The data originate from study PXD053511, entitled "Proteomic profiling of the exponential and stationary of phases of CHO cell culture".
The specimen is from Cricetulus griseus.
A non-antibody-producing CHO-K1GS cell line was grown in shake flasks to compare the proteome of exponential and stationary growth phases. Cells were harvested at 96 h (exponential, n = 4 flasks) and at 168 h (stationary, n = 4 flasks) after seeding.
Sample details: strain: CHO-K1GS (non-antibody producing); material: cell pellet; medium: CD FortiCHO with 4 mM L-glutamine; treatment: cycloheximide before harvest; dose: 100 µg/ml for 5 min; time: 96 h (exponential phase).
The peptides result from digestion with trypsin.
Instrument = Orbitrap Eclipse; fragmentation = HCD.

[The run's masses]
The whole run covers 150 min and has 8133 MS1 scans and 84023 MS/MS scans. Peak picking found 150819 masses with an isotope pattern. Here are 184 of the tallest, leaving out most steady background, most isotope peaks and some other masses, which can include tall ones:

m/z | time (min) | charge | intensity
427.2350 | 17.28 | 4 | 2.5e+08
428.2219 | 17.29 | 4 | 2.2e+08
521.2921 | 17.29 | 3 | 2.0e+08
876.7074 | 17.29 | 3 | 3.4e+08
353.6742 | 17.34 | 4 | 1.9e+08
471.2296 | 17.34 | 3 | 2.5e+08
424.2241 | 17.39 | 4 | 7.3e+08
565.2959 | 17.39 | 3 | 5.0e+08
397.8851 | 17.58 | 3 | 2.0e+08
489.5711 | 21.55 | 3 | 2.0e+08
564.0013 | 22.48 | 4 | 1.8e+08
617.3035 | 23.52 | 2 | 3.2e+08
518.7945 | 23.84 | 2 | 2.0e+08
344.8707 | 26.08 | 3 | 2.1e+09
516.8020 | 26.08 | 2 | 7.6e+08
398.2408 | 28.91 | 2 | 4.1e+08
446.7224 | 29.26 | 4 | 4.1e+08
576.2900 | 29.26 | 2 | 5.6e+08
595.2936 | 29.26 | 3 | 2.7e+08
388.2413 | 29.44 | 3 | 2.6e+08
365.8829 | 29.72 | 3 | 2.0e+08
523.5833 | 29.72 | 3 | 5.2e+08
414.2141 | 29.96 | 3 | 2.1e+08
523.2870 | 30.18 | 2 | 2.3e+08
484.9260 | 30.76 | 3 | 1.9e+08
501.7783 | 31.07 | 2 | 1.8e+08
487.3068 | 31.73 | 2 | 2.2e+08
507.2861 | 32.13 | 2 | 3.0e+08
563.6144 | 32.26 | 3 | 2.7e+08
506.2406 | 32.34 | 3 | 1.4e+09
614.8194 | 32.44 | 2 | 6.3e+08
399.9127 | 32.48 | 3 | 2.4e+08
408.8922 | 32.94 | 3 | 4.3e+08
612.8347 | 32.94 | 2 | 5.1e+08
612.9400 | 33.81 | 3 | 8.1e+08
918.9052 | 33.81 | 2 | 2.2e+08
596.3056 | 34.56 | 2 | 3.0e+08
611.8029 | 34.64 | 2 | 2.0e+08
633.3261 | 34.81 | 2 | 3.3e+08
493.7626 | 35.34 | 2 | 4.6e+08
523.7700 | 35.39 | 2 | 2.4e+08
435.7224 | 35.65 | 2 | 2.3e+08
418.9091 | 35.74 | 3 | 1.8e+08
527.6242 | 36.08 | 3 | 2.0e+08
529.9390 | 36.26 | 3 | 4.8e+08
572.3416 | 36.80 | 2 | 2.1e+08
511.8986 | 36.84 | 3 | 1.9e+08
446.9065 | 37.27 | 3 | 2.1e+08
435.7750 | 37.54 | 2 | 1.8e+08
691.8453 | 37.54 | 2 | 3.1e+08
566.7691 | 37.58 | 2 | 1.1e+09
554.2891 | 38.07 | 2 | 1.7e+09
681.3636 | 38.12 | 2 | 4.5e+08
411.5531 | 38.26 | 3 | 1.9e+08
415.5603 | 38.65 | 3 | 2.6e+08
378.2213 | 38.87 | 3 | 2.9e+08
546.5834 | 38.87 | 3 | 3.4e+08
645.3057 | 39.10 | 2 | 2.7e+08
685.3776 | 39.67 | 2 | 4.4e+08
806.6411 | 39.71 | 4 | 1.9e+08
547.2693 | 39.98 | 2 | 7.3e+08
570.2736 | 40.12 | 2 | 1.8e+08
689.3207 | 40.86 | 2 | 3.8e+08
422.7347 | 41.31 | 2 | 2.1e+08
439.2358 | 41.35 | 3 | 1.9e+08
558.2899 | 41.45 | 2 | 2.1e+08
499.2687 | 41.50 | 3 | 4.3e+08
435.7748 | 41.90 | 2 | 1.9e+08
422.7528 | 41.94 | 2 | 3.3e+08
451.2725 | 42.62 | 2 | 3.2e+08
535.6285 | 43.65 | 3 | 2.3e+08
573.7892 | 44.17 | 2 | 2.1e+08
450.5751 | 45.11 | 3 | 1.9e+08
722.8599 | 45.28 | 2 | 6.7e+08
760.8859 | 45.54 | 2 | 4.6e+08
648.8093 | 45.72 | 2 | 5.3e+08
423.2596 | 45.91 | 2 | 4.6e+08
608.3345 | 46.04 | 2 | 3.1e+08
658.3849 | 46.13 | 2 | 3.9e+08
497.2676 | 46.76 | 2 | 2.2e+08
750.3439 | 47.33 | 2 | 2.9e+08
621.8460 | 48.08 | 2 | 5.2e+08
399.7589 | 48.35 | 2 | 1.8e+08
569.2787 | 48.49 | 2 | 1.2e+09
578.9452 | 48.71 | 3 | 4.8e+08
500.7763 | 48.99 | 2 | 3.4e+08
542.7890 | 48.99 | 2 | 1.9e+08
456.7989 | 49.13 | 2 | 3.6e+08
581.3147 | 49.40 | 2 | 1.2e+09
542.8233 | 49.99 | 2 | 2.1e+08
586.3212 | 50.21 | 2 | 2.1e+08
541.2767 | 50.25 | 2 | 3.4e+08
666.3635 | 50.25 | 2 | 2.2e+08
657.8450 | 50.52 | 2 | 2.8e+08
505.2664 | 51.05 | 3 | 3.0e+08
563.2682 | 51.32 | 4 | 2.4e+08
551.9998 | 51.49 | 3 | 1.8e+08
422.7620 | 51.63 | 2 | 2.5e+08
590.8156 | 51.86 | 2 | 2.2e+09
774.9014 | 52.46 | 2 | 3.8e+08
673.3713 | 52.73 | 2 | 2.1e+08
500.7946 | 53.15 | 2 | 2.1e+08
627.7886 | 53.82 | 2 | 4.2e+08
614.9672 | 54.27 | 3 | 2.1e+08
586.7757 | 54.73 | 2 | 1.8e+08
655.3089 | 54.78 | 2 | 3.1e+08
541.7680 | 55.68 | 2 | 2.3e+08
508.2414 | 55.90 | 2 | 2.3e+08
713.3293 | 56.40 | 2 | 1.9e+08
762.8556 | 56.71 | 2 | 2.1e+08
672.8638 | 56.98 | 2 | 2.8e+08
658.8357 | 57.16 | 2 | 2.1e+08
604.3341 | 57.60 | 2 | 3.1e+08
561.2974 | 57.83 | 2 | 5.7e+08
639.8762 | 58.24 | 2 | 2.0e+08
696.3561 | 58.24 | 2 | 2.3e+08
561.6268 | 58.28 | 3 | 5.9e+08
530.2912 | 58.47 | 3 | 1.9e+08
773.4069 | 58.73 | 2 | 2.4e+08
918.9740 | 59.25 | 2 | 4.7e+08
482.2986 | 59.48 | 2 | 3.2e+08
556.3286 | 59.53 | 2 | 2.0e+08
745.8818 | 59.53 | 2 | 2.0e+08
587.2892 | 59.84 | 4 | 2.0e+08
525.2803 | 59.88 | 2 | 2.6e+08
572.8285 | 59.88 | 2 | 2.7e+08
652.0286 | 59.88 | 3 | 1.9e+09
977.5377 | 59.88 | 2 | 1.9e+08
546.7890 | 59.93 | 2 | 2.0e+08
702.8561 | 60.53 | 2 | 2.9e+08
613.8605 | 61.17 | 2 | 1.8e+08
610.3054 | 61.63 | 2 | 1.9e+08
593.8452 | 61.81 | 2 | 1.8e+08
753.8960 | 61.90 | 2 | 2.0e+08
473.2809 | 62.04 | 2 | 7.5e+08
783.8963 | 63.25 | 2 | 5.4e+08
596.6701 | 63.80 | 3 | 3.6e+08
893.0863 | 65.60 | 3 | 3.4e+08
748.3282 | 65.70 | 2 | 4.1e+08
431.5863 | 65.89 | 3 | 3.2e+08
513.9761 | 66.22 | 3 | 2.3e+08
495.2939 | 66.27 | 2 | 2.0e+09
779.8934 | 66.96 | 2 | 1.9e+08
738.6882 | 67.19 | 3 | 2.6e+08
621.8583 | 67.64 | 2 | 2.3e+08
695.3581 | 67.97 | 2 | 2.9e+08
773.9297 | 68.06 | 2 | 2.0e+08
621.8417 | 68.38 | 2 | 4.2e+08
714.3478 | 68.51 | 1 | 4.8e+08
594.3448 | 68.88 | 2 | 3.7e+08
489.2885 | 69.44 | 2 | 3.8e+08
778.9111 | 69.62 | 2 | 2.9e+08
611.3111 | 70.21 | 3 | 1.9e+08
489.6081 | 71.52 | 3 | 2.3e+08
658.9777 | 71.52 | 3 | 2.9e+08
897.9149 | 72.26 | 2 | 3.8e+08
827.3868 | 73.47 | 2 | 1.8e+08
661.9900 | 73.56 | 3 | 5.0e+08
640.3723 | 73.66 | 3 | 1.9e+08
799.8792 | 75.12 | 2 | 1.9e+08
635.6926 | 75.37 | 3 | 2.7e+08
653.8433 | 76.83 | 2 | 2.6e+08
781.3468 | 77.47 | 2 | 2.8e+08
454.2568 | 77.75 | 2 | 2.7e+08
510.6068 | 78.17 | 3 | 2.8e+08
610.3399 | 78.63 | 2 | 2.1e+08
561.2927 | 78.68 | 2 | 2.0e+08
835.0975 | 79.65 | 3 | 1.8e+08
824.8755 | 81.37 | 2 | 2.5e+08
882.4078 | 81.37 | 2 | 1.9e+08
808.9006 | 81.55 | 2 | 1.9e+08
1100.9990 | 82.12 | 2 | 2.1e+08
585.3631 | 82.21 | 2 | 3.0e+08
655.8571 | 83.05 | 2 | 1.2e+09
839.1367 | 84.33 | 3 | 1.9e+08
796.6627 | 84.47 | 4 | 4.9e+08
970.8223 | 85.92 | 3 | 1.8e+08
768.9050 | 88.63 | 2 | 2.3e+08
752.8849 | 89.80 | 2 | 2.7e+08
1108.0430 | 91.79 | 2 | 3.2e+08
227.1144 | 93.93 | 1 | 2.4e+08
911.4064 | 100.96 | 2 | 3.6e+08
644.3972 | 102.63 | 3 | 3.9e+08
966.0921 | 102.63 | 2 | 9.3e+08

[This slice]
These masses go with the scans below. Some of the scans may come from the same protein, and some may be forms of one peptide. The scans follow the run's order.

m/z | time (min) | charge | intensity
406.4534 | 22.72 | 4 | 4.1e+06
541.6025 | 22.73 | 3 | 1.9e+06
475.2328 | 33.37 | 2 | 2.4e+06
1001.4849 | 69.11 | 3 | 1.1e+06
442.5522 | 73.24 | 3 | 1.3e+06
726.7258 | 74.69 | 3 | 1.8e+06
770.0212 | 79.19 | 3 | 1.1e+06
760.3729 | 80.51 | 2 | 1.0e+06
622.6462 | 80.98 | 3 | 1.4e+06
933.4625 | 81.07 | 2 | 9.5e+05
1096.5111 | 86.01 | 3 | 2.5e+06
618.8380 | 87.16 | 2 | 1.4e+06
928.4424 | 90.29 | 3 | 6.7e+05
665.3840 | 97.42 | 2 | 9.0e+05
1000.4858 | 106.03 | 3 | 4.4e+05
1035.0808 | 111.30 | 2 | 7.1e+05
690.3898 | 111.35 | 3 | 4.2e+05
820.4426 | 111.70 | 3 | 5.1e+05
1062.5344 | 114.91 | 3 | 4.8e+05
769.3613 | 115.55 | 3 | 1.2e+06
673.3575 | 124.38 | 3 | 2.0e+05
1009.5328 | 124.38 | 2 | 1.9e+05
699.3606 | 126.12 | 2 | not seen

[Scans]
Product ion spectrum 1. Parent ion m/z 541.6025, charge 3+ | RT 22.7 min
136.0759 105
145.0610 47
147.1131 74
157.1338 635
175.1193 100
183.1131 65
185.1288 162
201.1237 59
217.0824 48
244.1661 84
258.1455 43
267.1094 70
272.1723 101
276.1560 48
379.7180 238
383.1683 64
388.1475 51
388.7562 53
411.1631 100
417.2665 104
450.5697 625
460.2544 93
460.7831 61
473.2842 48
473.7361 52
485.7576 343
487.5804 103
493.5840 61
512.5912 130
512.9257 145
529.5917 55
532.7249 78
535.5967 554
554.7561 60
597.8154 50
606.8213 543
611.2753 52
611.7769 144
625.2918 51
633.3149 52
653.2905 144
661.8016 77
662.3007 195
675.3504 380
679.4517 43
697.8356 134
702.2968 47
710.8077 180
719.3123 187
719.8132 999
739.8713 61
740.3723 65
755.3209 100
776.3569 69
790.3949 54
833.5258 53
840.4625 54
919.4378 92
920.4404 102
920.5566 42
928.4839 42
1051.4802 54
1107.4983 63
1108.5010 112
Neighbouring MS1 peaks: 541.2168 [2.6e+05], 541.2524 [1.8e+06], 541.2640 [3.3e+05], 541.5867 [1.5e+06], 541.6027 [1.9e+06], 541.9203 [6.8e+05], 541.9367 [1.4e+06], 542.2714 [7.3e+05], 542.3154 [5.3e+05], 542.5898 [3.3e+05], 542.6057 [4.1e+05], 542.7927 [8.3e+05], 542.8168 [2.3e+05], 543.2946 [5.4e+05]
Top candidate: SGEHEIPDREGLQR
Confidence: 0.99
Other possibilities: none
Explained peaks:
b2: 145.0610
y1: 175.1193
y6++: 379.7180
a4: 383.1683
b4: 411.1631
y11+++: 450.5697
y4: 473.2842
y8++: 485.7576
y12+++: 493.5840
y13+++: 512.5912
y13+++ M+1: 512.9257
p-H2O+++: 535.5967
y10-H2O++: 597.8154
y10++: 606.8213
a6: 625.2918
b6: 653.2905
y11++: 675.3504
y12++: 739.8713
y12++ M+1: 740.3723

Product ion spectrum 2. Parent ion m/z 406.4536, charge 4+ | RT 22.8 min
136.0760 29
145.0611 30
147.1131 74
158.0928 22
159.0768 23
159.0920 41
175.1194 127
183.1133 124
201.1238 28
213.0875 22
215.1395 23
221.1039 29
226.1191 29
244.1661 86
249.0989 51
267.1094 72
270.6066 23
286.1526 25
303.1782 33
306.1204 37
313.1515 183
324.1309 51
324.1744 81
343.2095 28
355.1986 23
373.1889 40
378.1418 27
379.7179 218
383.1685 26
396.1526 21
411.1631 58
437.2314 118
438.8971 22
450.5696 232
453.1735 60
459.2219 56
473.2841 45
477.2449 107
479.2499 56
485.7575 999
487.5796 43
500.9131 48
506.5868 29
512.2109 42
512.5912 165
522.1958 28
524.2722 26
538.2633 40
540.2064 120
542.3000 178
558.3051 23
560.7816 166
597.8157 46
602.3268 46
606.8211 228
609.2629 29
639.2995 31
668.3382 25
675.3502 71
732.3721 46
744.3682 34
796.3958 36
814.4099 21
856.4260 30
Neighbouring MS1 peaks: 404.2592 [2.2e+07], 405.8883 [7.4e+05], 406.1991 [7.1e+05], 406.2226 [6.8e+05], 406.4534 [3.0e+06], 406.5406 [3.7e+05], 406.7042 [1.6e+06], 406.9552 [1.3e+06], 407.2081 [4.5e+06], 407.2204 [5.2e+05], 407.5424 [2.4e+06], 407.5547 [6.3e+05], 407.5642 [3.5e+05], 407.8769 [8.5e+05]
Same neutral mass as scan 1, at another charge and at about the same time. Recurring here: scan 1's y1, y4, y6++, y8++, y10++, y11++, y11+++ and y13+++.
Top candidate: SGEHEIPDREGLQR
Confidence: 0.99
Other possibilities: none
Explained peaks:
b2: 145.0611
y1-NH3: 158.0928
y1: 175.1194
int(PD): 213.0875
int(EH-H2O): 249.0989
int(EH): 267.1094
b5++: 270.6066
y2-NH3: 286.1526
y2: 303.1782
int(GEH-H2O): 306.1204
int(GEH): 324.1309
y8+++: 324.1744
int(EHE-H2O): 378.1418
y6++: 379.7179
a4: 383.1685
int(EHE): 396.1526
b4: 411.1631
y7++: 437.2314
y11+++: 450.5696
int(GEHE): 453.1735
y4: 473.2841
y8-NH3++: 477.2449
y8++: 485.7575
a5: 512.2109
y13+++: 512.5912
b5-H2O: 522.1958
b5: 540.2064
y9++: 542.3000
y10-H2O++: 597.8157
y5: 602.3268
y10++: 606.8211
int(PDREGL): 668.3382
y11++: 675.3502
y7-NH3: 856.4260

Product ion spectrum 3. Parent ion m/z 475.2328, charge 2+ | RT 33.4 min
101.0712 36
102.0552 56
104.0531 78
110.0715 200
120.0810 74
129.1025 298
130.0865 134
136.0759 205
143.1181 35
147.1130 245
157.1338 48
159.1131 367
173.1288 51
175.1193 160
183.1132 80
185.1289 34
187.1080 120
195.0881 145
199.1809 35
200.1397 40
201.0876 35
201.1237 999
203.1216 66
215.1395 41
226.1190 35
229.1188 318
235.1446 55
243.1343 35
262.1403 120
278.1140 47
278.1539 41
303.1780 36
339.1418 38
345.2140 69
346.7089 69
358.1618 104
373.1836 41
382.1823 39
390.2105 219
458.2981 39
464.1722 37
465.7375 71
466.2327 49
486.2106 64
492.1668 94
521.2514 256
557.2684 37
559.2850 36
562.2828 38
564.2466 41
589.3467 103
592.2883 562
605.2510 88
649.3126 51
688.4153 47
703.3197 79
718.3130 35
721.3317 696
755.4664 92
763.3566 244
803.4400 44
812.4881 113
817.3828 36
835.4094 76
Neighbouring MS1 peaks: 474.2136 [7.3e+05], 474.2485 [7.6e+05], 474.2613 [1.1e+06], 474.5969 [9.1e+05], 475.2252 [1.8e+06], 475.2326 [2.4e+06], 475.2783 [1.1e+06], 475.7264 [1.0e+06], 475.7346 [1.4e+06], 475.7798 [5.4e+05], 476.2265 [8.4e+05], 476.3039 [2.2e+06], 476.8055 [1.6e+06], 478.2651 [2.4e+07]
Top candidate: C[+39.9949]NPHLPTK
Confidence: 0.40
Other possibilities: none
Explained peaks:
imm(H): 110.0715
y1-H2O: 129.1025
y1-NH3: 130.0865
y1: 147.1130
y3: 345.2140
y6++: 346.7089
y4: 458.2981
a4: 464.1722
b4: 492.1668
b5: 605.2510

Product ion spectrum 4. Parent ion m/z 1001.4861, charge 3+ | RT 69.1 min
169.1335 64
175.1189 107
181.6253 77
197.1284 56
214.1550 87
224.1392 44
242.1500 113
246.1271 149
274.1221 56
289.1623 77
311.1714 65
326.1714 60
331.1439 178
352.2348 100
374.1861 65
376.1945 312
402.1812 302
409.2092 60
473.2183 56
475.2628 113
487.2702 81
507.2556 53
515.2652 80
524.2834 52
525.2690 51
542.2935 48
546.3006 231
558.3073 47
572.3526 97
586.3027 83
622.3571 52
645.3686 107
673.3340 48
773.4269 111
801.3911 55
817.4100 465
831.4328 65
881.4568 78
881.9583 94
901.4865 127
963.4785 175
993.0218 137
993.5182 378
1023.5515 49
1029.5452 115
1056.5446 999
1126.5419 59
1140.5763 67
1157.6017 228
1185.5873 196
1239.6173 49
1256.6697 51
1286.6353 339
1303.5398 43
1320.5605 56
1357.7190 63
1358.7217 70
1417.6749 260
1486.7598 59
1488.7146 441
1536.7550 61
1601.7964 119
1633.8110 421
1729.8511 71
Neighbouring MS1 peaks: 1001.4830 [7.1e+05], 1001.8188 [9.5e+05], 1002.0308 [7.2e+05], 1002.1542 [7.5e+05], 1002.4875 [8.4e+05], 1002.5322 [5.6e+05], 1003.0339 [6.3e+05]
Top candidate: QVNSLMQTEEC[+57.0215]PVETVQQQQVAVSGGR
Confidence: 0.99
Other possibilities: none
Explained peaks:
y1: 175.1189
y3: 289.1623
int(PVE): 326.1714
y4: 376.1945
y5: 475.2628
b5-H2O: 524.2834
b5-NH3: 525.2690
b5: 542.2935
y6: 546.3006
y7: 645.3686
b6: 673.3340
y8: 773.4269
b7: 801.3911
y9: 901.4865
y10: 1029.5452
y11-NH3: 1140.5763
y11: 1157.6017
y12: 1256.6697
b11-NH3: 1303.5398
b11: 1320.5605
y13: 1357.7190
y13 M+1: 1358.7217
y14: 1486.7598
Further peaks fit a co-eluting peptide: C[+57.0215]IGAIAMTEPGAGSDLQGVR, charge 2, m/z 1001.99; its peaks: b2 274.1221, b3 331.1439, b4 402.1812, b5 515.2652, y5 572.3526, b6 586.3027, y8 831.4328, y11 1056.5446, y12 1185.5873, y13 1286.6353, y14 1417.6749, y15 1488.7146, y16 1601.7964, y18 1729.8511

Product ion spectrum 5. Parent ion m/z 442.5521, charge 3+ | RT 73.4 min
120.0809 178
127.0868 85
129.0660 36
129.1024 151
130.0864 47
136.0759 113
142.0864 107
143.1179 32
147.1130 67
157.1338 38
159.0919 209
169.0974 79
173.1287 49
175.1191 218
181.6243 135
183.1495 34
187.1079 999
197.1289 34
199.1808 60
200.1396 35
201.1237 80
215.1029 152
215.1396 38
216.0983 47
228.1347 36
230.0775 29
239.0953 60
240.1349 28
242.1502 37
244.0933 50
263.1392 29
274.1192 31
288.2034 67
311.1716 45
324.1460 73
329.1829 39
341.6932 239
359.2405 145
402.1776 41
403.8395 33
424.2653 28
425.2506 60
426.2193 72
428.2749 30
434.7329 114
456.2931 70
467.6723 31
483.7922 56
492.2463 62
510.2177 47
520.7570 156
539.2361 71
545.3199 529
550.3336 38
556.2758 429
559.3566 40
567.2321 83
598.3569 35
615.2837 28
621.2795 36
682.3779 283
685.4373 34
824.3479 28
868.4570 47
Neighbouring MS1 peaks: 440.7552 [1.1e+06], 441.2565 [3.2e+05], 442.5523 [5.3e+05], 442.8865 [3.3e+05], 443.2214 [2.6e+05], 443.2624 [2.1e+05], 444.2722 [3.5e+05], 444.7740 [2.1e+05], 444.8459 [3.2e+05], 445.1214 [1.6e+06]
Top candidate: DVAGDWHWALR
Confidence: 0.99
Other possibilities: none
Explained peaks:
int(AG): 129.0660
imm(W): 159.0919
y1: 175.1191
a2: 187.1079
b2: 215.1029
int(VAG): 228.1347
int(AGD): 244.0933
y2: 288.2034
int(WH): 324.1460
y5++: 341.6932
y3: 359.2405
y6-NH3++: 426.2193
y6++: 434.7329
y7++: 492.2463
y8++: 520.7570
y4: 545.3199
y9++: 556.2758
y5: 682.3779
y6: 868.4570

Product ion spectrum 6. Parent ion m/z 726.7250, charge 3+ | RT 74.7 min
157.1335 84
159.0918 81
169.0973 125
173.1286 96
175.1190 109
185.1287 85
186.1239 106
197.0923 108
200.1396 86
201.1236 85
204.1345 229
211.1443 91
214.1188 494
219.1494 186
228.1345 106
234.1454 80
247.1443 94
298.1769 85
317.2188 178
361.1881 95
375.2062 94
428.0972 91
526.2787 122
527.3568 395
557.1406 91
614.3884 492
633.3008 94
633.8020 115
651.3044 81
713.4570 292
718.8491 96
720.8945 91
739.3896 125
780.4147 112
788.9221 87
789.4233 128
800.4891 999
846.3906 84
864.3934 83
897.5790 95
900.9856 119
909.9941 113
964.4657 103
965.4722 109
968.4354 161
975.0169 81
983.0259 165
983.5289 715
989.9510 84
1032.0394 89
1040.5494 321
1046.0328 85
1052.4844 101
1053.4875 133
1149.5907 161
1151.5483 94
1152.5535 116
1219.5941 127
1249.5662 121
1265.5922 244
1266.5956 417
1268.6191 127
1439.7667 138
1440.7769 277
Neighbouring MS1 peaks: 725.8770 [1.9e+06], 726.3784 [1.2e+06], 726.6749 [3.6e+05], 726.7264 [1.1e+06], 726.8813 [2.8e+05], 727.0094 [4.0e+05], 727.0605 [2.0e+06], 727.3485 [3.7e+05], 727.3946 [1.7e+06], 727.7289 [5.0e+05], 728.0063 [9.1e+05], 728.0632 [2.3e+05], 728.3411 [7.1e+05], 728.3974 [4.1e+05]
Top candidate: VNFQIHPEGENISVSPLIGK
Confidence: 0.99
Other possibilities: none
Explained peaks:
int(IS-CO): 173.1286
a2: 186.1239
b2-NH3: 197.0923
int(NI-CO): 200.1396
int(IS): 201.1236
y2: 204.1345
int(PL): 211.1443
b2: 214.1188
int(NI): 228.1345
int(SPL): 298.1769
y3: 317.2188
b3: 361.1881
int(FQIH): 526.2787
y5: 527.3568
y6: 614.3884
b11++: 633.3008
b11++ M+1: 633.8020
y7: 713.4570
b6: 739.3896
y15-NH3++: 780.4147
y15++: 788.9221
y15++ M+1: 789.4233
y8: 800.4891
y17-NH3++: 900.9856
y18++: 983.0259
b10: 1151.5483
b10 M+1: 1152.5535
b11: 1265.5922
y14: 1439.7667

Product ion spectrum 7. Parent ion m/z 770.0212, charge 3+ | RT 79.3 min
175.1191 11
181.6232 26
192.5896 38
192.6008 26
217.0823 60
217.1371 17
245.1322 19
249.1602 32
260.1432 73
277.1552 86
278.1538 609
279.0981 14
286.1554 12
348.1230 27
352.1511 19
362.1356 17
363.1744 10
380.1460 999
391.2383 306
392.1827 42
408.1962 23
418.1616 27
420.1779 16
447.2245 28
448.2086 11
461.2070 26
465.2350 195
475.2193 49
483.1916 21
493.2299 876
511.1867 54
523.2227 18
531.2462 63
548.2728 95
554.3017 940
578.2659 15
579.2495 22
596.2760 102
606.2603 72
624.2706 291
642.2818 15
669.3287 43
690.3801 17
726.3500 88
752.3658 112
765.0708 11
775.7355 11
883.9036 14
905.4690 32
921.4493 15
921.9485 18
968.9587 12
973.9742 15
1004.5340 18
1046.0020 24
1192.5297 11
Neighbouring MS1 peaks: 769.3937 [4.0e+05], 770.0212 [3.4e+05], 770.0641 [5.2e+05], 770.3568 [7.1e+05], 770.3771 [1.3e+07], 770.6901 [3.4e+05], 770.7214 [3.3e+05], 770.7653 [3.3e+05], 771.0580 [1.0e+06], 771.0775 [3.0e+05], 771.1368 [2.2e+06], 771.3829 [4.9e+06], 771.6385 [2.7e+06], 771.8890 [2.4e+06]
Top candidate: GC[+57.0215]GSTTEVTTSLHDMVDQLEK
Confidence: 0.60
Other possibilities: none
Explained peaks:
y17++: 973.9742
y19++: 1046.0020

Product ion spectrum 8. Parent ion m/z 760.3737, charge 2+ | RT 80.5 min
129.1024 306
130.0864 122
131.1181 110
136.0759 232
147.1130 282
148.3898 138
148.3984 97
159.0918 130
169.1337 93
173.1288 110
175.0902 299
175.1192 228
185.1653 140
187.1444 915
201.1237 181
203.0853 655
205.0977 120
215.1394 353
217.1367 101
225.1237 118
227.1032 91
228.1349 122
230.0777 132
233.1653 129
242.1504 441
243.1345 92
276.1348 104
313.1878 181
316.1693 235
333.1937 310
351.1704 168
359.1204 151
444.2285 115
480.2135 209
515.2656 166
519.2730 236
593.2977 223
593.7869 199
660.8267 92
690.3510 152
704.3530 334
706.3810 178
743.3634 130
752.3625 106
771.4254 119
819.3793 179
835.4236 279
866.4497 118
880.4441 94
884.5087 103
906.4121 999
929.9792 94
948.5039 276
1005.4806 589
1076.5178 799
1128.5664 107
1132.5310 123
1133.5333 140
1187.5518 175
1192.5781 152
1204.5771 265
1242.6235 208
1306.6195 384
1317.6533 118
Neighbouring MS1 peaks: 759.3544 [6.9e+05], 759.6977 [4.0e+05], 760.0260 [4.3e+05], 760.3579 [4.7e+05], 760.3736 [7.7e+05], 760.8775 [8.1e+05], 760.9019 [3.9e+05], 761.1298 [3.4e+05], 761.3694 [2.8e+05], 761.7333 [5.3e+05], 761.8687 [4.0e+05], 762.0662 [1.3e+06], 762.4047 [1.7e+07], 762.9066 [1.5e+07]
Top candidate: AMLQAVSDGQWWK
Confidence: 0.99
Other possibilities: none
Explained peaks:
y1-H2O: 129.1024
y1-NH3: 130.0864
y1: 147.1130
imm(W): 159.0918
a2: 175.0902
b2: 203.0853
int(LQ): 242.1504
int(LQA): 313.1878
b3: 316.1693
y2: 333.1937
b4: 444.2285
b5: 515.2656
y3: 519.2730
y10-H2O++: 593.7869
y5: 704.3530
y6: 819.3793
y7: 906.4121
y8: 1005.4806
y9: 1076.5178
b11: 1187.5518
y10: 1204.5771
y11: 1317.6533
Further peaks fit a co-eluting peptide: TLNDELEIIEGM[+15.9949]K, charge 2, m/z 760.88; its peaks: b2 215.1394, y3 351.1704, y4 480.2135, y5 593.2977, y6 706.3810, y7 835.4236, y8 948.5039, y10 1192.5781, y11 1306.6195

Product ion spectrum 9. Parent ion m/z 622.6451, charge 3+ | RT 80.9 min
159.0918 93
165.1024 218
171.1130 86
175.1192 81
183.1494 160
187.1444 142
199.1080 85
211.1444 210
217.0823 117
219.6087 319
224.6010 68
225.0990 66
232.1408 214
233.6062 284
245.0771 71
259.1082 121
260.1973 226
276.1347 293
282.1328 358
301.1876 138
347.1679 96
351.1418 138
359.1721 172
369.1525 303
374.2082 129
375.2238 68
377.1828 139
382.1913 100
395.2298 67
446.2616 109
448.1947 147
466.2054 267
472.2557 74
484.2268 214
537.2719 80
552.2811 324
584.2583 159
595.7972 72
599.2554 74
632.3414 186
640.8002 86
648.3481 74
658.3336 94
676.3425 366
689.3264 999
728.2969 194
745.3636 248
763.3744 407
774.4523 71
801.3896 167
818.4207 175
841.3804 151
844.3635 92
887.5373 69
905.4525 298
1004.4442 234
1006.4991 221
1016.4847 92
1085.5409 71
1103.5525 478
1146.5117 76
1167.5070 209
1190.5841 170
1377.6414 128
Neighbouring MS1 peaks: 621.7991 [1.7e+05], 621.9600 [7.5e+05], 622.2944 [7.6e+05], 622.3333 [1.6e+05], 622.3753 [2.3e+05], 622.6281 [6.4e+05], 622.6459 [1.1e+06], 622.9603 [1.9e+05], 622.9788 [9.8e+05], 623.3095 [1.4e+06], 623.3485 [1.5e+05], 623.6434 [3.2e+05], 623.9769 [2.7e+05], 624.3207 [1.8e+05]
Top candidate: HSGSPPLSPTSWWADLK
Confidence: 0.99
Other possibilities: none
Explained peaks:
imm(W): 159.0918
int(PT-CO): 171.1130
int(PL-CO): 183.1494
int(PT): 199.1080
int(PL): 211.1444
b5-H2O++: 224.6010
b2: 225.0990
b5++: 233.6062
y2: 260.1973
b6++: 282.1328
b4-H2O: 351.1418
b4: 369.1525
y3: 375.2238
b8++: 382.1913
int(SPPL): 395.2298
y4: 446.2616
b5-H2O: 448.1947
b5: 466.2054
y9++: 552.2811
y10++: 595.7972
y5: 632.3414
a7: 648.3481
b7-H2O: 658.3336
b7: 676.3425
b8-H2O: 745.3636
b8: 763.3744
y6-NH3: 801.3896
y6: 818.4207
y7: 905.4525
y8: 1006.4991
y9-H2O: 1085.5409
y9: 1103.5525
y10: 1190.5841

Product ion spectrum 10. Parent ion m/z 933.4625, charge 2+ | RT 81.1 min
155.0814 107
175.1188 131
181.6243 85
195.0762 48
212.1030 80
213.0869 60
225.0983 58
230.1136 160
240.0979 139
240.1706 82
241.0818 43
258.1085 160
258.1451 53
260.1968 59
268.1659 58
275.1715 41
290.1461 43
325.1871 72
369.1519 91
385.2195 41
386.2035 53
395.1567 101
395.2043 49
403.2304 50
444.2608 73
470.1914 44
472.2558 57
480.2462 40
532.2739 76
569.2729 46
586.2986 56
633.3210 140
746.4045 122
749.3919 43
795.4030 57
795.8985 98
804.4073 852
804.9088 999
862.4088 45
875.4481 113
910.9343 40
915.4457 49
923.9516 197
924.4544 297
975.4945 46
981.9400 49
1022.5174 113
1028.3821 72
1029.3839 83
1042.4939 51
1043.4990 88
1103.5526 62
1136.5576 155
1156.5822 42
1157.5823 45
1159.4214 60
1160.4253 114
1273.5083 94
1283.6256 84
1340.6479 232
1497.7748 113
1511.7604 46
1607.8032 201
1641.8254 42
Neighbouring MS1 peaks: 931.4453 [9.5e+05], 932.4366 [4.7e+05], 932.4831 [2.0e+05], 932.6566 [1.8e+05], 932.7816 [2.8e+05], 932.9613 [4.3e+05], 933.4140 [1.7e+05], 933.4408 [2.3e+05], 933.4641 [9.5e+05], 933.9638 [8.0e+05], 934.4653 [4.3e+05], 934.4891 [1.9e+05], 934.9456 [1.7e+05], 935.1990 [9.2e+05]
Top candidate: QEPGLGFNFELTEQQK at M+1
Confidence: 0.90
Other possibilities: none
Explained peaks:
int(PG): 155.0814
a2: 230.1136
b2-H2O: 240.0979
b2-NH3: 241.0818
b2: 258.1085
y2-NH3: 258.1451
int(PGL): 268.1659
y2: 275.1715
int(PGLG): 325.1871
y3-H2O: 385.2195
y3-NH3: 386.2035
b4-NH3: 395.1567
y3: 403.2304
int(PGLGF): 472.2558
y4: 532.2739
int(PGLGFN): 586.2986
y5: 633.3210
y6: 746.4045
y14-H2O++: 795.4030
y14-NH3++: 795.8985
y14++: 804.4073
y14++ M+1: 804.9088
y7: 875.4481
p-H2O++: 923.9516
p-H2O++ M+1: 924.4544
y8: 1022.5174
y9: 1136.5576
y10: 1283.6256
y11: 1340.6479
y14: 1607.8032

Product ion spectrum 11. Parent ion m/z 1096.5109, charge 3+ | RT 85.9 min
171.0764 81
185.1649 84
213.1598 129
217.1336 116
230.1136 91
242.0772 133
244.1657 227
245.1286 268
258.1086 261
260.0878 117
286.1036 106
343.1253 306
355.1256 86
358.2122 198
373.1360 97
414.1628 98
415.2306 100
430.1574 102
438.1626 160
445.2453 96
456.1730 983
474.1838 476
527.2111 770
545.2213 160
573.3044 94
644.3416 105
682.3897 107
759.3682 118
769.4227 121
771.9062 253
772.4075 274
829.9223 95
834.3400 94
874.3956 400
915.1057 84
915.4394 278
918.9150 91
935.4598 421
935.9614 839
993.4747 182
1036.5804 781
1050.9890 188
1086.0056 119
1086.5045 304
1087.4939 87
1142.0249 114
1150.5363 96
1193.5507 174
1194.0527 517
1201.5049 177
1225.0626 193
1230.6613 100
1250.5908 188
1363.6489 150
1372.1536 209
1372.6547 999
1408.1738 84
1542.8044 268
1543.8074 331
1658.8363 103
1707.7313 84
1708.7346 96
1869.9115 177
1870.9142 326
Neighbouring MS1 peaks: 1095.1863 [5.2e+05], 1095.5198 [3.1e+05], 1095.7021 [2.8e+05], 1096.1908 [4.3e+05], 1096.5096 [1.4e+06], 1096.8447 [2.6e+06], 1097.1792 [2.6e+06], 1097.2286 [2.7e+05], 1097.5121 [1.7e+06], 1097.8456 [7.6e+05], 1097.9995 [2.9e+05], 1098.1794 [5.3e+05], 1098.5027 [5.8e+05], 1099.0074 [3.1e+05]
Top candidate: [+42.0106]-AGSDTAPFLSQADDPDDGPASGHPGLSGPLGNPK
Confidence: 0.90
Other possibilities: none
Explained peaks:
b2: 171.0764
int(PF-CO): 217.1336
a3: 230.1136
int(GSD-H2O): 242.0772
y2: 244.1657
int(PF): 245.1286
b3: 258.1086
int(GSD): 260.0878
b4-H2O: 355.1256
y3: 358.2122
b4: 373.1360
y4: 415.2306
int(QADD): 430.1574
int(PFLS): 445.2453
b5-H2O: 456.1730
b5: 474.1838
b6-H2O: 527.2111
b6: 545.2213
int(PFLSQ): 573.3044
int(PFLSQA): 644.3416
y7: 682.3897
y8: 769.4227
y17++: 771.9062
y17++ M+1: 772.4075
y20++: 935.4598
y20++ M+1: 935.9614
y11: 1036.5804
y23++: 1086.0056
y23++ M+1: 1086.5045
y25++: 1193.5507
y13: 1230.6613
y28-NH3++: 1363.6489
y28++: 1372.1536
y17: 1542.8044
y17 M+1: 1543.8074
y20: 1869.9115
y20 M+1: 1870.9142

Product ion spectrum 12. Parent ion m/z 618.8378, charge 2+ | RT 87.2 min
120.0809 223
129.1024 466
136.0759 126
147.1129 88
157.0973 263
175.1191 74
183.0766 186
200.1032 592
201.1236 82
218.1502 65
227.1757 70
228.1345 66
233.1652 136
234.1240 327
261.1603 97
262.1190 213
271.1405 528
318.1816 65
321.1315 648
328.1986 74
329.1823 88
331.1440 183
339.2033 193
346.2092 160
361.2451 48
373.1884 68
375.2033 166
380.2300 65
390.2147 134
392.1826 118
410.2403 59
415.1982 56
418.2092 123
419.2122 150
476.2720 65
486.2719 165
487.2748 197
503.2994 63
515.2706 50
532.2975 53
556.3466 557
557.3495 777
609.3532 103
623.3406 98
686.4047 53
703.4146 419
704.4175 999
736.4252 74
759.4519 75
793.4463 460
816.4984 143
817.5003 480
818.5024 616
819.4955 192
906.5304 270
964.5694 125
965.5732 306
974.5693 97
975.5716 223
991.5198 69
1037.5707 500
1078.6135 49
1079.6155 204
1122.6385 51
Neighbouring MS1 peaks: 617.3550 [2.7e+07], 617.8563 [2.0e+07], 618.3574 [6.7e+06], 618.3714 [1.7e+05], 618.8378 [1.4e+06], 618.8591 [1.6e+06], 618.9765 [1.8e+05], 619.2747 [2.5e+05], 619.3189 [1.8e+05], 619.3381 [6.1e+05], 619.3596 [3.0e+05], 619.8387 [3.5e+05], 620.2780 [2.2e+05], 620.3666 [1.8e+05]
Top candidate: AQMLGLFDTLK
Confidence: 0.99
Other possibilities: none
Explained peaks:
imm(F): 120.0809
y1-H2O: 129.1024
y1: 147.1129
b2-NH3: 183.0766
b2: 200.1032
int(GLF): 318.1816
b3: 331.1440
y3: 361.2451
int(QML): 373.1884
y4: 476.2720
y5: 623.3406
y6: 736.4252
y7: 793.4463
y8: 906.5304
y9: 1037.5707
Further peaks fit a co-eluting peptide: GVNFLFPIQAK, charge 2, m/z 617.36; its peaks: b2 157.0973, y2 218.1502, b3 271.1405, y3 346.2092, b4 418.2092, y5 556.3466, y6 703.4146, y7 816.4984

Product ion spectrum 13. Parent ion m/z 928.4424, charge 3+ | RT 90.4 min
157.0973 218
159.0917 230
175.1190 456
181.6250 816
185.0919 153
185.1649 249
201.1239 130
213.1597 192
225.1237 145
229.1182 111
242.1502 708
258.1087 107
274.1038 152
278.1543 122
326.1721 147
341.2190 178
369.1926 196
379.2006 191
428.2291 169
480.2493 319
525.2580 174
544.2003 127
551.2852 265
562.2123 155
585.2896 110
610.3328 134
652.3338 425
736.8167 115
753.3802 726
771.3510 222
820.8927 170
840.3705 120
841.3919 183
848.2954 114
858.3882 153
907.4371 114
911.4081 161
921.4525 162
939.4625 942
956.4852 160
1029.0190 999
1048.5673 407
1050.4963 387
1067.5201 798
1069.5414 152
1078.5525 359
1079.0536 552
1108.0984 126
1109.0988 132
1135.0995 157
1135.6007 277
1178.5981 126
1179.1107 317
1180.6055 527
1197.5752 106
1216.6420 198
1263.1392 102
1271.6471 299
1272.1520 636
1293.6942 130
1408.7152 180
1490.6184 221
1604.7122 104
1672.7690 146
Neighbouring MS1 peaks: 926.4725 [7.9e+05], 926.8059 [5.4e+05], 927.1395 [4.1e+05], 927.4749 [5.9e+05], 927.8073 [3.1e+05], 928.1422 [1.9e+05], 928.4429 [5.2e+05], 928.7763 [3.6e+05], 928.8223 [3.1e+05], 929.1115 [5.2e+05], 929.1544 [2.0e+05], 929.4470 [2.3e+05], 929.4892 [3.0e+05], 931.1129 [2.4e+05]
Top candidate: VLQEDDASASGSGSADLLQWTTATTMK
Confidence: 0.99
Other possibilities: none
Explained peaks:
imm(W): 159.0917
a2: 185.1649
int(DL-CO): 201.1239
b2: 213.1597
int(DL): 229.1182
int(LQ): 242.1502
int(QE): 258.1087
int(DAS): 274.1038
y2: 278.1543
b3: 341.2190
y3: 379.2006
int(LQW): 428.2291
y4: 480.2493
y9-H2O++: 525.2580
y5: 551.2852
b5: 585.2896
y6: 652.3338
y7: 753.3802
b7: 771.3510
b8-H2O: 840.3705
b8: 858.3882
b9-H2O: 911.4081
y8-H2O: 921.4525
y8: 939.4625
y9-NH3: 1050.4963
y9: 1067.5201
y10: 1180.6055
y11: 1293.6942
y12: 1408.7152
b16: 1490.6184

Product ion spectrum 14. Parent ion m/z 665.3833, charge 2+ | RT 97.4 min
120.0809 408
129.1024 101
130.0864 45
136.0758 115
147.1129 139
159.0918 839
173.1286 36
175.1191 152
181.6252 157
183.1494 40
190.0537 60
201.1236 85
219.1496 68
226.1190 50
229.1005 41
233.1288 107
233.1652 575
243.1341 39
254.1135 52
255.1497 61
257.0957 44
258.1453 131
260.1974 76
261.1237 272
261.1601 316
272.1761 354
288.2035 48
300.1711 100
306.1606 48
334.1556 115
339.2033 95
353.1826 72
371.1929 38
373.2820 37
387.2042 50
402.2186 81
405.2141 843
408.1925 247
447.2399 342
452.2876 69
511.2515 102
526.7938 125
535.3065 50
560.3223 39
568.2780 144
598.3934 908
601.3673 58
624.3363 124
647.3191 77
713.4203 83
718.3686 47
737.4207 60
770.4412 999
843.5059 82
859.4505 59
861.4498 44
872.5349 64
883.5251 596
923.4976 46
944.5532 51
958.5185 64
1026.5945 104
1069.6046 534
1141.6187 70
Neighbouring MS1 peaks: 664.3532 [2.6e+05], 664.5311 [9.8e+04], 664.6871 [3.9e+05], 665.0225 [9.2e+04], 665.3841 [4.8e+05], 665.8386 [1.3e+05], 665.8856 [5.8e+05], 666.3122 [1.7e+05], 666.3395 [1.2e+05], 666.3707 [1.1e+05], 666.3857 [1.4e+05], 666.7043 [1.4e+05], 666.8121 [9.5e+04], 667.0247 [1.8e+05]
Top candidate: LFWIGDPQLIK
Confidence: 0.99
Other possibilities: none
Explained peaks:
imm(F): 120.0809
y1-H2O: 129.1024
y1-NH3: 130.0864
y1: 147.1129
imm(W): 159.0918
int(PQ): 226.1190
a2: 233.1652
y2: 260.1974
b2: 261.1601
int(WI-CO): 272.1761
int(WI): 300.1711
int(FW-CO): 306.1606
int(FW): 334.1556
int(PQL): 339.2033
y3: 373.2820
b3: 447.2399
int(PQLI): 452.2876
y9-NH3++: 526.7938
y9++: 535.3065
b4: 560.3223
y5: 598.3934
y6: 713.4203
y7: 770.4412
y8: 883.5251
y9: 1069.6046

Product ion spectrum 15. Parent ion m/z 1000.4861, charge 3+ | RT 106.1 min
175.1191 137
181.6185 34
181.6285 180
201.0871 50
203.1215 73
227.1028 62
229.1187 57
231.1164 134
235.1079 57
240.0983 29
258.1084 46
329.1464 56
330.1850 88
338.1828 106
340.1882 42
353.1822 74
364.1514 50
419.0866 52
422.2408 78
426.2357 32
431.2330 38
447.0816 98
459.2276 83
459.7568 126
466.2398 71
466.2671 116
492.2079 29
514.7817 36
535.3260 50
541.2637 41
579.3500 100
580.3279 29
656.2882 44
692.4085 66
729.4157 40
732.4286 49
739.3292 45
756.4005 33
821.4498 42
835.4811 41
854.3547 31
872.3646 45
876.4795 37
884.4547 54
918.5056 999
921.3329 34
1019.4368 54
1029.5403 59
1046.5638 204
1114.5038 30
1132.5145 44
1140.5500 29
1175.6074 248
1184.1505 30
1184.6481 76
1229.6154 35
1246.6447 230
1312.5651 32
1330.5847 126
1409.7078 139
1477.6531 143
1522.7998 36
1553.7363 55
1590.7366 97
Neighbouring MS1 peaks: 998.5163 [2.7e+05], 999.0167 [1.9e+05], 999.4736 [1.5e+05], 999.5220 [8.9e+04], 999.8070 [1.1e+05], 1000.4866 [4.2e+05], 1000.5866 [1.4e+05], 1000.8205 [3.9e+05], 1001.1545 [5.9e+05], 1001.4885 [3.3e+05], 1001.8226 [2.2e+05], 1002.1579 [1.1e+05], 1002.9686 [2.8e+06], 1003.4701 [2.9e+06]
Top candidate: MVVEPSLQDDSEFLYAEQPELLQYR
Confidence: 0.99
Other possibilities: none
Explained peaks:
y1: 175.1191
int(AE): 201.0871
a2: 203.1215
int(EP): 227.1028
int(VE): 229.1187
b2: 231.1164
int(YA): 235.1079
int(EQ-H2O): 240.0983
int(EQ): 258.1084
int(AEQ): 329.1464
b3: 330.1850
y2: 338.1828
int(PEL): 340.1882
int(SEF): 364.1514
int(PSLQ): 426.2357
a4: 431.2330
b4: 459.2276
y7++: 459.7568
y3: 466.2398
int(YAEQ): 492.2079
y8-H2O++: 514.7817
int(PSLQD): 541.2637
int(PSLQDD): 656.2882
y5: 692.4085
b7: 756.4005
y6: 821.4498
b8: 884.4547
y7: 918.5056
y8-NH3: 1029.5403
y8: 1046.5638
b10: 1114.5038
y9: 1175.6074
y10-NH3: 1229.6154
y10: 1246.6447
b12-H2O: 1312.5651
b12: 1330.5847
y11: 1409.7078
b13: 1477.6531
y12: 1522.7998
b14: 1590.7366

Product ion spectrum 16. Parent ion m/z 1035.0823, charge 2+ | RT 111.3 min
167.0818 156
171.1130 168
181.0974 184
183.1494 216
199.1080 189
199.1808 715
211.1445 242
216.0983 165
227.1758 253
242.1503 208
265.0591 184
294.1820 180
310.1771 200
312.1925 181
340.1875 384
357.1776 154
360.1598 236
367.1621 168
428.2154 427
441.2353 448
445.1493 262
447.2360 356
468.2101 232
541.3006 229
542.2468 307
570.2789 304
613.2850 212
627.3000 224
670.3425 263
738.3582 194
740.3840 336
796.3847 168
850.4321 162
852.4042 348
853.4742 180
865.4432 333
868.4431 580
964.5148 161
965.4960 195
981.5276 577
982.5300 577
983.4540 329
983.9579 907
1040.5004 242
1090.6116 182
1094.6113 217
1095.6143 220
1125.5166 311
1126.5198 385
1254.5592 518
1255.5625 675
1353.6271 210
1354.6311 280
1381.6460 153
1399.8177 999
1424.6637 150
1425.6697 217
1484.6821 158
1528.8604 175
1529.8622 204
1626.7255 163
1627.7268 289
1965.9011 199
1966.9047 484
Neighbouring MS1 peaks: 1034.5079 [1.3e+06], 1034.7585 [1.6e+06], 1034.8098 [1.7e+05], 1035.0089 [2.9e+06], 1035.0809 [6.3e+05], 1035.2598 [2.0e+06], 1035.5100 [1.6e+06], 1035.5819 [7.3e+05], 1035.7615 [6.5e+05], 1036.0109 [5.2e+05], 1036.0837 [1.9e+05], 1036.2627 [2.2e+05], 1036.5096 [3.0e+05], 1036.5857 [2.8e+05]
Top candidate: DALGALEPVLTSQNILSISK
Confidence: 0.90
Other possibilities: none
Explained peaks:
b4: 357.1776
b5: 428.2154
b6: 541.3006
b7: 670.3425
y10: 1090.6116
y13: 1399.8177
y14: 1528.8604
y14 M+1: 1529.8622

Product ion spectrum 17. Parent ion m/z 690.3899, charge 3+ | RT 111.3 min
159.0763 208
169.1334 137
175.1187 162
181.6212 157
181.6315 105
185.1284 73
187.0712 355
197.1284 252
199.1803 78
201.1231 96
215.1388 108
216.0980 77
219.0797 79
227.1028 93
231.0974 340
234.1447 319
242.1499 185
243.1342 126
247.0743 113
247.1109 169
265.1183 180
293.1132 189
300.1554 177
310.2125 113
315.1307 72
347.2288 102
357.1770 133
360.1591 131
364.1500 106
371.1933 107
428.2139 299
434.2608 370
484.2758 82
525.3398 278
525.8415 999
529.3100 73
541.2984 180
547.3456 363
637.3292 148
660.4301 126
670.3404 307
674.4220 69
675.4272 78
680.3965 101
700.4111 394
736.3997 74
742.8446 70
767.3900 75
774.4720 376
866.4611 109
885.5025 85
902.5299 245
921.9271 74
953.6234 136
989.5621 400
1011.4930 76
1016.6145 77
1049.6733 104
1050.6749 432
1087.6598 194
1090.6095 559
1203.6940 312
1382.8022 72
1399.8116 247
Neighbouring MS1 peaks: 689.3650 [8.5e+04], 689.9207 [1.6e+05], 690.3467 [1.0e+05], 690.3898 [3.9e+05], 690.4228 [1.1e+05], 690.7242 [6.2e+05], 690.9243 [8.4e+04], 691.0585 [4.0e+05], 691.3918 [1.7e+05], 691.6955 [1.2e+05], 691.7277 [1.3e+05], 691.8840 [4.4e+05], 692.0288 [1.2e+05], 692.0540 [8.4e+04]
The same neutral mass as scan 16, at another charge and at about the same time. Shared peaks include scan 16's b4, b5, b6, b7, y10 and y13.
Top candidate: DALGALEPVLTSQNILSISK
Confidence: 0.99
Other possibilities: none
Explained peaks:
a2: 159.0763
int(PV-CO): 169.1334
int(AL): 185.1284
b2: 187.0712
int(PV): 197.1284
int(LS): 201.1231
int(LT): 215.1388
int(SQ): 216.0980
int(EP): 227.1028
y2: 234.1447
int(ALG): 242.1499
int(LE): 243.1342
b3: 300.1554
int(PVL): 310.2125
y3: 347.2288
b4: 357.1770
int(GALE): 371.1933
b5: 428.2139
y4: 434.2608
b6: 541.2984
y5: 547.3456
y6: 660.4301
b7: 670.3404
y13++: 700.4111
b8: 767.3900
y7: 774.4720
b9: 866.4611
y17++: 885.5025
y8: 902.5299
y9: 989.5621
y10: 1090.6095
y11: 1203.6940
y13: 1399.8116

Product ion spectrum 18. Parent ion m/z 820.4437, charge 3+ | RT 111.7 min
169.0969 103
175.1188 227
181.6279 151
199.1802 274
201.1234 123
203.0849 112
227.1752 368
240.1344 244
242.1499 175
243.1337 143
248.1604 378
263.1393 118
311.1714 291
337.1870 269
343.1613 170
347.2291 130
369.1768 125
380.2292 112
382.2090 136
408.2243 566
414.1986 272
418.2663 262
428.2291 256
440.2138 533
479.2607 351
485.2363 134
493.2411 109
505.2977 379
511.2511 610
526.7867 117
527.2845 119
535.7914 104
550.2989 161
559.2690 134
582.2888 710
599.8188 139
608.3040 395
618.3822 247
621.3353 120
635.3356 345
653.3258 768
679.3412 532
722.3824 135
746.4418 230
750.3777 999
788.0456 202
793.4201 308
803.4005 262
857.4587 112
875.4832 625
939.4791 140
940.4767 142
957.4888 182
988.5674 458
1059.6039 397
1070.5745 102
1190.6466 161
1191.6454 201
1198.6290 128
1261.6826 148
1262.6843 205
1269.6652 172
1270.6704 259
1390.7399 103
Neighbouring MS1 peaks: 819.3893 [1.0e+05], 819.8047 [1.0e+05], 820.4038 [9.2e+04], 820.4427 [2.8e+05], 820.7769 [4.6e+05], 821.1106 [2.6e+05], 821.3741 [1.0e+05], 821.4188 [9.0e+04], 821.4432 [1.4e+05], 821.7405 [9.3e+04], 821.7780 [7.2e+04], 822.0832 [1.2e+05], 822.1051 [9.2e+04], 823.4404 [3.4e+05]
Top candidate: LLLESGNETLQAMALEQISAVTK
Confidence: 0.99
Other possibilities: none
Explained peaks:
a2: 199.1802
y4-NH3++: 201.1234
b2: 227.1752
y2: 248.1604
y3: 347.2291
y4: 418.2663
y5: 505.2977
y6: 618.3822
y7: 746.4418
y8: 875.4832
b9-H2O: 939.4791
b9-H2O M+1: 940.4767
b9: 957.4888
y9: 988.5674
y10: 1059.6039
b10: 1070.5745
y11: 1190.6466
y11 M+1: 1191.6454
b11: 1198.6290
y12: 1261.6826
y12 M+1: 1262.6843
b12: 1269.6652
b12 M+1: 1270.6704

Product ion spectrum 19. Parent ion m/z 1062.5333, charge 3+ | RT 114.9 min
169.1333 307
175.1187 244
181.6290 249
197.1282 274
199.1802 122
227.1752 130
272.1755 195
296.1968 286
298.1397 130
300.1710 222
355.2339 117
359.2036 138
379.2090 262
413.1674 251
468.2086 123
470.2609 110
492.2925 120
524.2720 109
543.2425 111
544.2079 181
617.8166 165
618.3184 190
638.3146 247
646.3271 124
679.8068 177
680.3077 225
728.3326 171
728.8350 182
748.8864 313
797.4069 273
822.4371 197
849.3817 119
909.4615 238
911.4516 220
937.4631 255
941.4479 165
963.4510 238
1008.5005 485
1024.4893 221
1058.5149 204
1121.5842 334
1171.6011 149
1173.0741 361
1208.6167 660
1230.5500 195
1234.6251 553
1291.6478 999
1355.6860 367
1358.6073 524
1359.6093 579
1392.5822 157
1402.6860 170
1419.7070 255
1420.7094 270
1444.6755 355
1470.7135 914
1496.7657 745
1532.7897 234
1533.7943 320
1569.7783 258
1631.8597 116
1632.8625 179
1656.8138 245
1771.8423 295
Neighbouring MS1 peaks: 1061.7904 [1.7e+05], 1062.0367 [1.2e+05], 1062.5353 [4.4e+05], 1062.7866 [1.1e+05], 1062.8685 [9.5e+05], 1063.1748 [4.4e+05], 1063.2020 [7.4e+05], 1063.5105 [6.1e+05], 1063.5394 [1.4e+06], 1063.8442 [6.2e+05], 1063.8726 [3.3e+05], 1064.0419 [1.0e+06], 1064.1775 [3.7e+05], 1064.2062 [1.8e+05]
Top candidate: LPWVC[+57.0215]EDTTQQPVVLQGPLDC[+57.0215]GSLLGFR
Confidence: 0.90
Other possibilities: none
Explained peaks:
y1: 175.1187
int(PVV): 296.1968
y3: 379.2090
y4: 492.2925
int(PWVC[+57.0215]): 543.2425
y11++: 617.8166
y11++ M+1: 618.3184
b5-H2O: 638.3146
y12++: 646.3271
y8: 909.4615
y9: 1024.4893
b10: 1230.5500
y11: 1234.6251
y12: 1291.6478
b11: 1358.6073
b11 M+1: 1359.6093
y13-NH3: 1402.6860
y13: 1419.7070
y13 M+1: 1420.7094
y14: 1532.7897
y14 M+1: 1533.7943
y15: 1631.8597
y15 M+1: 1632.8625
Further peaks fit a co-eluting peptide: LWPAEDMPFTESGMVPDILFNPHGFPSR, charge 3, m/z 1063.18; its peaks: b2 300.1710, y3 359.2036, y7 797.4069, y8 911.4516, y9 1058.5149, y10 1171.6011, y13 1496.7657

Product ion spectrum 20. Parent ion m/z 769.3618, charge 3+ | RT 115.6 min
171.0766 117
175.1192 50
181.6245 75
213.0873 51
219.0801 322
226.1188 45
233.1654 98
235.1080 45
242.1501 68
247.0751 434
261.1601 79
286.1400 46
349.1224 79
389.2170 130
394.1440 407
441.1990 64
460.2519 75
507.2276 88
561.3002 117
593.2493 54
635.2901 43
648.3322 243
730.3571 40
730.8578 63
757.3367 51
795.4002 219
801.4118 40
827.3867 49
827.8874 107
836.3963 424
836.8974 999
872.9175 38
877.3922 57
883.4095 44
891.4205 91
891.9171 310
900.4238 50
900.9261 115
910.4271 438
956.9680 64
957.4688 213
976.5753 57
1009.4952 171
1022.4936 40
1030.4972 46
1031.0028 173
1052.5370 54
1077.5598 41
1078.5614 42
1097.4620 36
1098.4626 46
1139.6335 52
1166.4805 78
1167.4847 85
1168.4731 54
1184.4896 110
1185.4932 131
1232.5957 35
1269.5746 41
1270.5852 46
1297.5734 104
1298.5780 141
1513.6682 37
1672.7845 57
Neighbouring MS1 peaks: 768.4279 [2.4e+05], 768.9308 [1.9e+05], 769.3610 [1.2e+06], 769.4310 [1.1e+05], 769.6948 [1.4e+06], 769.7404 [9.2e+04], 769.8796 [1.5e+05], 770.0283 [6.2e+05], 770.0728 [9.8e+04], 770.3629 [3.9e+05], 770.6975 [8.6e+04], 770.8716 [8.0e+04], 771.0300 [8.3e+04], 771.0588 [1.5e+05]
Top candidate: FFDLQMQM[+15.9949]LDKFPMEGGQK
Confidence: 0.30
Other possibilities: FFDLQM[+15.9949]QMLDKFPMEGGQK (prob. 0.15); FFDLQMQMLDKFPM[+15.9949]EGGQK (prob. 0.10)
Explained peaks under the best match:
y4: 389.2170
y15-H2O++: 883.4095
b7: 910.4271
y11-NH3: 1232.5957

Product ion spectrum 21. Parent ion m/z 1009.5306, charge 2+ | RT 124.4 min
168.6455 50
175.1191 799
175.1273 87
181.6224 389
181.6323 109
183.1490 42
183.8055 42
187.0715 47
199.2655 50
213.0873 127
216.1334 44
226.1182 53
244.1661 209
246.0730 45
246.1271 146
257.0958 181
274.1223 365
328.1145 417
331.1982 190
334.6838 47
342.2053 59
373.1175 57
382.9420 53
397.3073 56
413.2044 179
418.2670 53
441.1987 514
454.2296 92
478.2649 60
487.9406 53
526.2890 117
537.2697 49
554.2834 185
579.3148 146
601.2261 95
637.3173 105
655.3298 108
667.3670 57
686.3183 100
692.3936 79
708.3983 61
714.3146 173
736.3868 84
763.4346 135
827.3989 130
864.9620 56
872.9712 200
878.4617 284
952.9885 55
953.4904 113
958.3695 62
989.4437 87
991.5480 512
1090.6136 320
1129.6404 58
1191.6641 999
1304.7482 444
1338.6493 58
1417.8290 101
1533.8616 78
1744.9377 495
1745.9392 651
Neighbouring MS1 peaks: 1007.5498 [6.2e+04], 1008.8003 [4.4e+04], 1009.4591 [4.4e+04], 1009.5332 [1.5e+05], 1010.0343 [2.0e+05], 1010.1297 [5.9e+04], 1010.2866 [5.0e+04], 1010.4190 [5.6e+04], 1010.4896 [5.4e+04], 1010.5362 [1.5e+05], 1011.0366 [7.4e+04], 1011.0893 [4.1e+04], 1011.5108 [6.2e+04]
Top candidate: LC[+57.0215]PDDLITVLDAITFSPK
Confidence: 0.99
Other possibilities: none
Explained peaks:
int(DA): 187.0715
int(PD): 213.0873
y2: 244.1661
a2: 246.1271
b2: 274.1223
int(PDD): 328.1145
y3: 331.1982
int(DLI): 342.2053
int(C[+57.0215]PD): 373.1175
int(PDDL): 441.1987
y4: 478.2649
int(PDDLI): 554.2834
y5: 579.3148
b5: 601.2261
int(PDDLIT): 655.3298
a6: 686.3183
y6: 692.3936
b6: 714.3146
y7: 763.4346
b7: 827.3989
y16++: 872.9712
y8: 878.4617
y17++: 952.9885
y17++ M+1: 953.4904
y9: 991.5480
y10: 1090.6136
y11: 1191.6641
y12: 1304.7482
y13: 1417.8290
y16: 1744.9377
y16 M+1: 1745.9392

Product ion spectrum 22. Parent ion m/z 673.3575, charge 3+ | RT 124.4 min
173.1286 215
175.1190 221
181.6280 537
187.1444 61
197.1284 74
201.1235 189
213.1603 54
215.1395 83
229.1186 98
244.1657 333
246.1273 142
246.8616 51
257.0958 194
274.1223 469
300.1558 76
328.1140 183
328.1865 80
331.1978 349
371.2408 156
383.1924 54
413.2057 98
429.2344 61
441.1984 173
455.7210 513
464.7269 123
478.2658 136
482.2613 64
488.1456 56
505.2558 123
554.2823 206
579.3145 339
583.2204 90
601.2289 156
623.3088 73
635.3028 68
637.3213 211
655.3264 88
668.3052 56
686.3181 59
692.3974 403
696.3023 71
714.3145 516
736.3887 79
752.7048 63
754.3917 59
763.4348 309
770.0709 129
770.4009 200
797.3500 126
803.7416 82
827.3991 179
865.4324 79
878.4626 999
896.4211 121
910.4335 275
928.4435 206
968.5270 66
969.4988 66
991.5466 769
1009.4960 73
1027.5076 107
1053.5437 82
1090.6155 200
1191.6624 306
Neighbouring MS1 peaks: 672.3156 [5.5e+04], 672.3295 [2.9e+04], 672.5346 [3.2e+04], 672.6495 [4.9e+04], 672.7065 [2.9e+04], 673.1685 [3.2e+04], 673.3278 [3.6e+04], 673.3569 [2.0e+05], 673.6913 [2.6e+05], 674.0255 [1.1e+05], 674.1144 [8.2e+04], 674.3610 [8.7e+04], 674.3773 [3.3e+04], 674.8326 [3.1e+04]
The same neutral mass as scan 21, at another charge and at about the same time. Shared peaks include that scan's y4, y5, y6, y7, y8, y9, y10 and y11.
Top candidate: LC[+57.0215]PDDLITVLDAITFSPK
Confidence: 0.99
Other possibilities: none
Explained peaks:
int(TV-CO): 173.1286
int(IT-CO): 187.1444
int(IT-H2O): 197.1284
int(TV): 201.1235
int(VL): 213.1603
int(IT): 215.1395
int(DL): 229.1186
y2: 244.1657
a2: 246.1273
b2: 274.1223
int(LDA): 300.1558
int(PDD): 328.1140
int(VLD): 328.1865
y3: 331.1978
int(TVLD): 429.2344
int(PDDL): 441.1984
y4: 478.2658
int(C[+57.0215]PDD): 488.1456
int(PDDLI): 554.2823
y5: 579.3145
b5-H2O: 583.2204
b5: 601.2289
int(PDDLIT): 655.3264
a6: 686.3181
y6: 692.3974
b6-H2O: 696.3023
b6: 714.3145
y7: 763.4348
b7: 827.3991
y8: 878.4626
b8-H2O: 910.4335
b8: 928.4435
y9: 991.5466
b9-H2O: 1009.4960
b9: 1027.5076
y10: 1090.6155
y11: 1191.6624

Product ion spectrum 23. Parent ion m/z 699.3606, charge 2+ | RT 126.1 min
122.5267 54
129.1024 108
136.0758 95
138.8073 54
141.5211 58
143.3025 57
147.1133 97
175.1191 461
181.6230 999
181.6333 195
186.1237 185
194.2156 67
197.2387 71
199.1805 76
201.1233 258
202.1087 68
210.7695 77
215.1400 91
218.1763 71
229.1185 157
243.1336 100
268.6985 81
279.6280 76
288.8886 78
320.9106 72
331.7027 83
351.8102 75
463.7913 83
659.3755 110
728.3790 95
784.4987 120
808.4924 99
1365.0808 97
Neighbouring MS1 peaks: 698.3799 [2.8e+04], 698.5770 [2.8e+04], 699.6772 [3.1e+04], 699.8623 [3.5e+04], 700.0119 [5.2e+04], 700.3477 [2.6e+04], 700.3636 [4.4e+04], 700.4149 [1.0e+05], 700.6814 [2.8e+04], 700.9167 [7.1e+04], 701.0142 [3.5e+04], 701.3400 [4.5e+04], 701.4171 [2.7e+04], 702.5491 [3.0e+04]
Top candidate: unassigned

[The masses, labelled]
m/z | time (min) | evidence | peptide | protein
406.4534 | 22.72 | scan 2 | SGEHEIPDREGLQR | Protein spinster homolog 1 (A0A061I8I8)
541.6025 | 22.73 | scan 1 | SGEHEIPDREGLQR | Protein spinster homolog 1 (A0A061I8I8)
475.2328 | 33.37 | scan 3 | C[+39.9949]NPHLPTK (only a guess) | Serinc2, if the peptide is right
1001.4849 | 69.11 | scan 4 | QVNSLMQTEEC[+57.0215]PVETVQQQQVAVSGGR | Serinc2
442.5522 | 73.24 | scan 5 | DVAGDWHWALR | Protein spinster homolog 1 (A0A061I8I8)
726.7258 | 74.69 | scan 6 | VNFQIHPEGENISVSPLIGK | Nbas
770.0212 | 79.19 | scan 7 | GC[+57.0215]GSTTEVTTSLHDMVDQLEK (uncertain) | Nbas, if the peptide is right
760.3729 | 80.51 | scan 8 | AMLQAVSDGQWWK | Nbas
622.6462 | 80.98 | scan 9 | HSGSPPLSPTSWWADLK | Protein spinster homolog 1 (A0A061I8I8)
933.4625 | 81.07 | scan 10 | QEPGLGFNFELTEQQK at M+1 | Acadm
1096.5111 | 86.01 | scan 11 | [+42.0106]-AGSDTAPFLSQADDPDDGPASGHPGLSGPLGNPK | Protein spinster homolog 1 (A0A061I8I8)
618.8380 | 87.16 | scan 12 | AQMLGLFDTLK | Nbas
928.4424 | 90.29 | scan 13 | VLQEDDASASGSGSADLLQWTTATTMK | Nbas
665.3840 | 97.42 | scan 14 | LFWIGDPQLIK | Nbas
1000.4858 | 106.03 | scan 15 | MVVEPSLQDDSEFLYAEQPELLQYR | Nbas
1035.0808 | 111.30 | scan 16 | DALGALEPVLTSQNILSISK | Nbas
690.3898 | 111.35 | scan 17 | DALGALEPVLTSQNILSISK | Nbas
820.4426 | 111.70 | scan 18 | LLLESGNETLQAMALEQISAVTK | Nbas
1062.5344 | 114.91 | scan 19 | LPWVC[+57.0215]EDTTQQPVVLQGPLDC[+57.0215]GSLLGFR | Serinc2
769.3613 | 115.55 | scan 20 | FFDLQMQM[+15.9949]LDKFPMEGGQK (only a guess) | Sh3pxd2b, if the peptide is right
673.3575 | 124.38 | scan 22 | LC[+57.0215]PDDLITVLDAITFSPK | Nbas
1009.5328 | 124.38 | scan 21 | LC[+57.0215]PDDLITVLDAITFSPK | Nbas
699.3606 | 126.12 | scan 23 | no label | -

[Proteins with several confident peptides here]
- Scans 1, 2, 5, 9 and 11: 4 peptides of Protein spinster homolog 1 (H671_3g10119, A0A061I8I8). These scans cover residues 2-49, 253-263 and 291-307 of its 570 residues.
- Scans 4 and 19: 2 peptides of Serine incorporator 2 (Serinc2, A0A8C2MGG6). These scans cover residues 77-104 and 353-379 of its 459 residues. Scan 3 may belong here too.
- Scans 6, 8, 12, 13, 14, 15, 16, 17, 18, 21 and 22: 9 peptides of Neuroblastoma-amplified sequence isoform X1 (Nbas, A0A9J7G9A5). These scans cover residues 808-832, 1368-1414, 1425-1437, 1710-1720, 1796-1815, 1841-1851, 1874-1891 and 2247-2269 of its 2360 residues. Scan 7 may belong here too.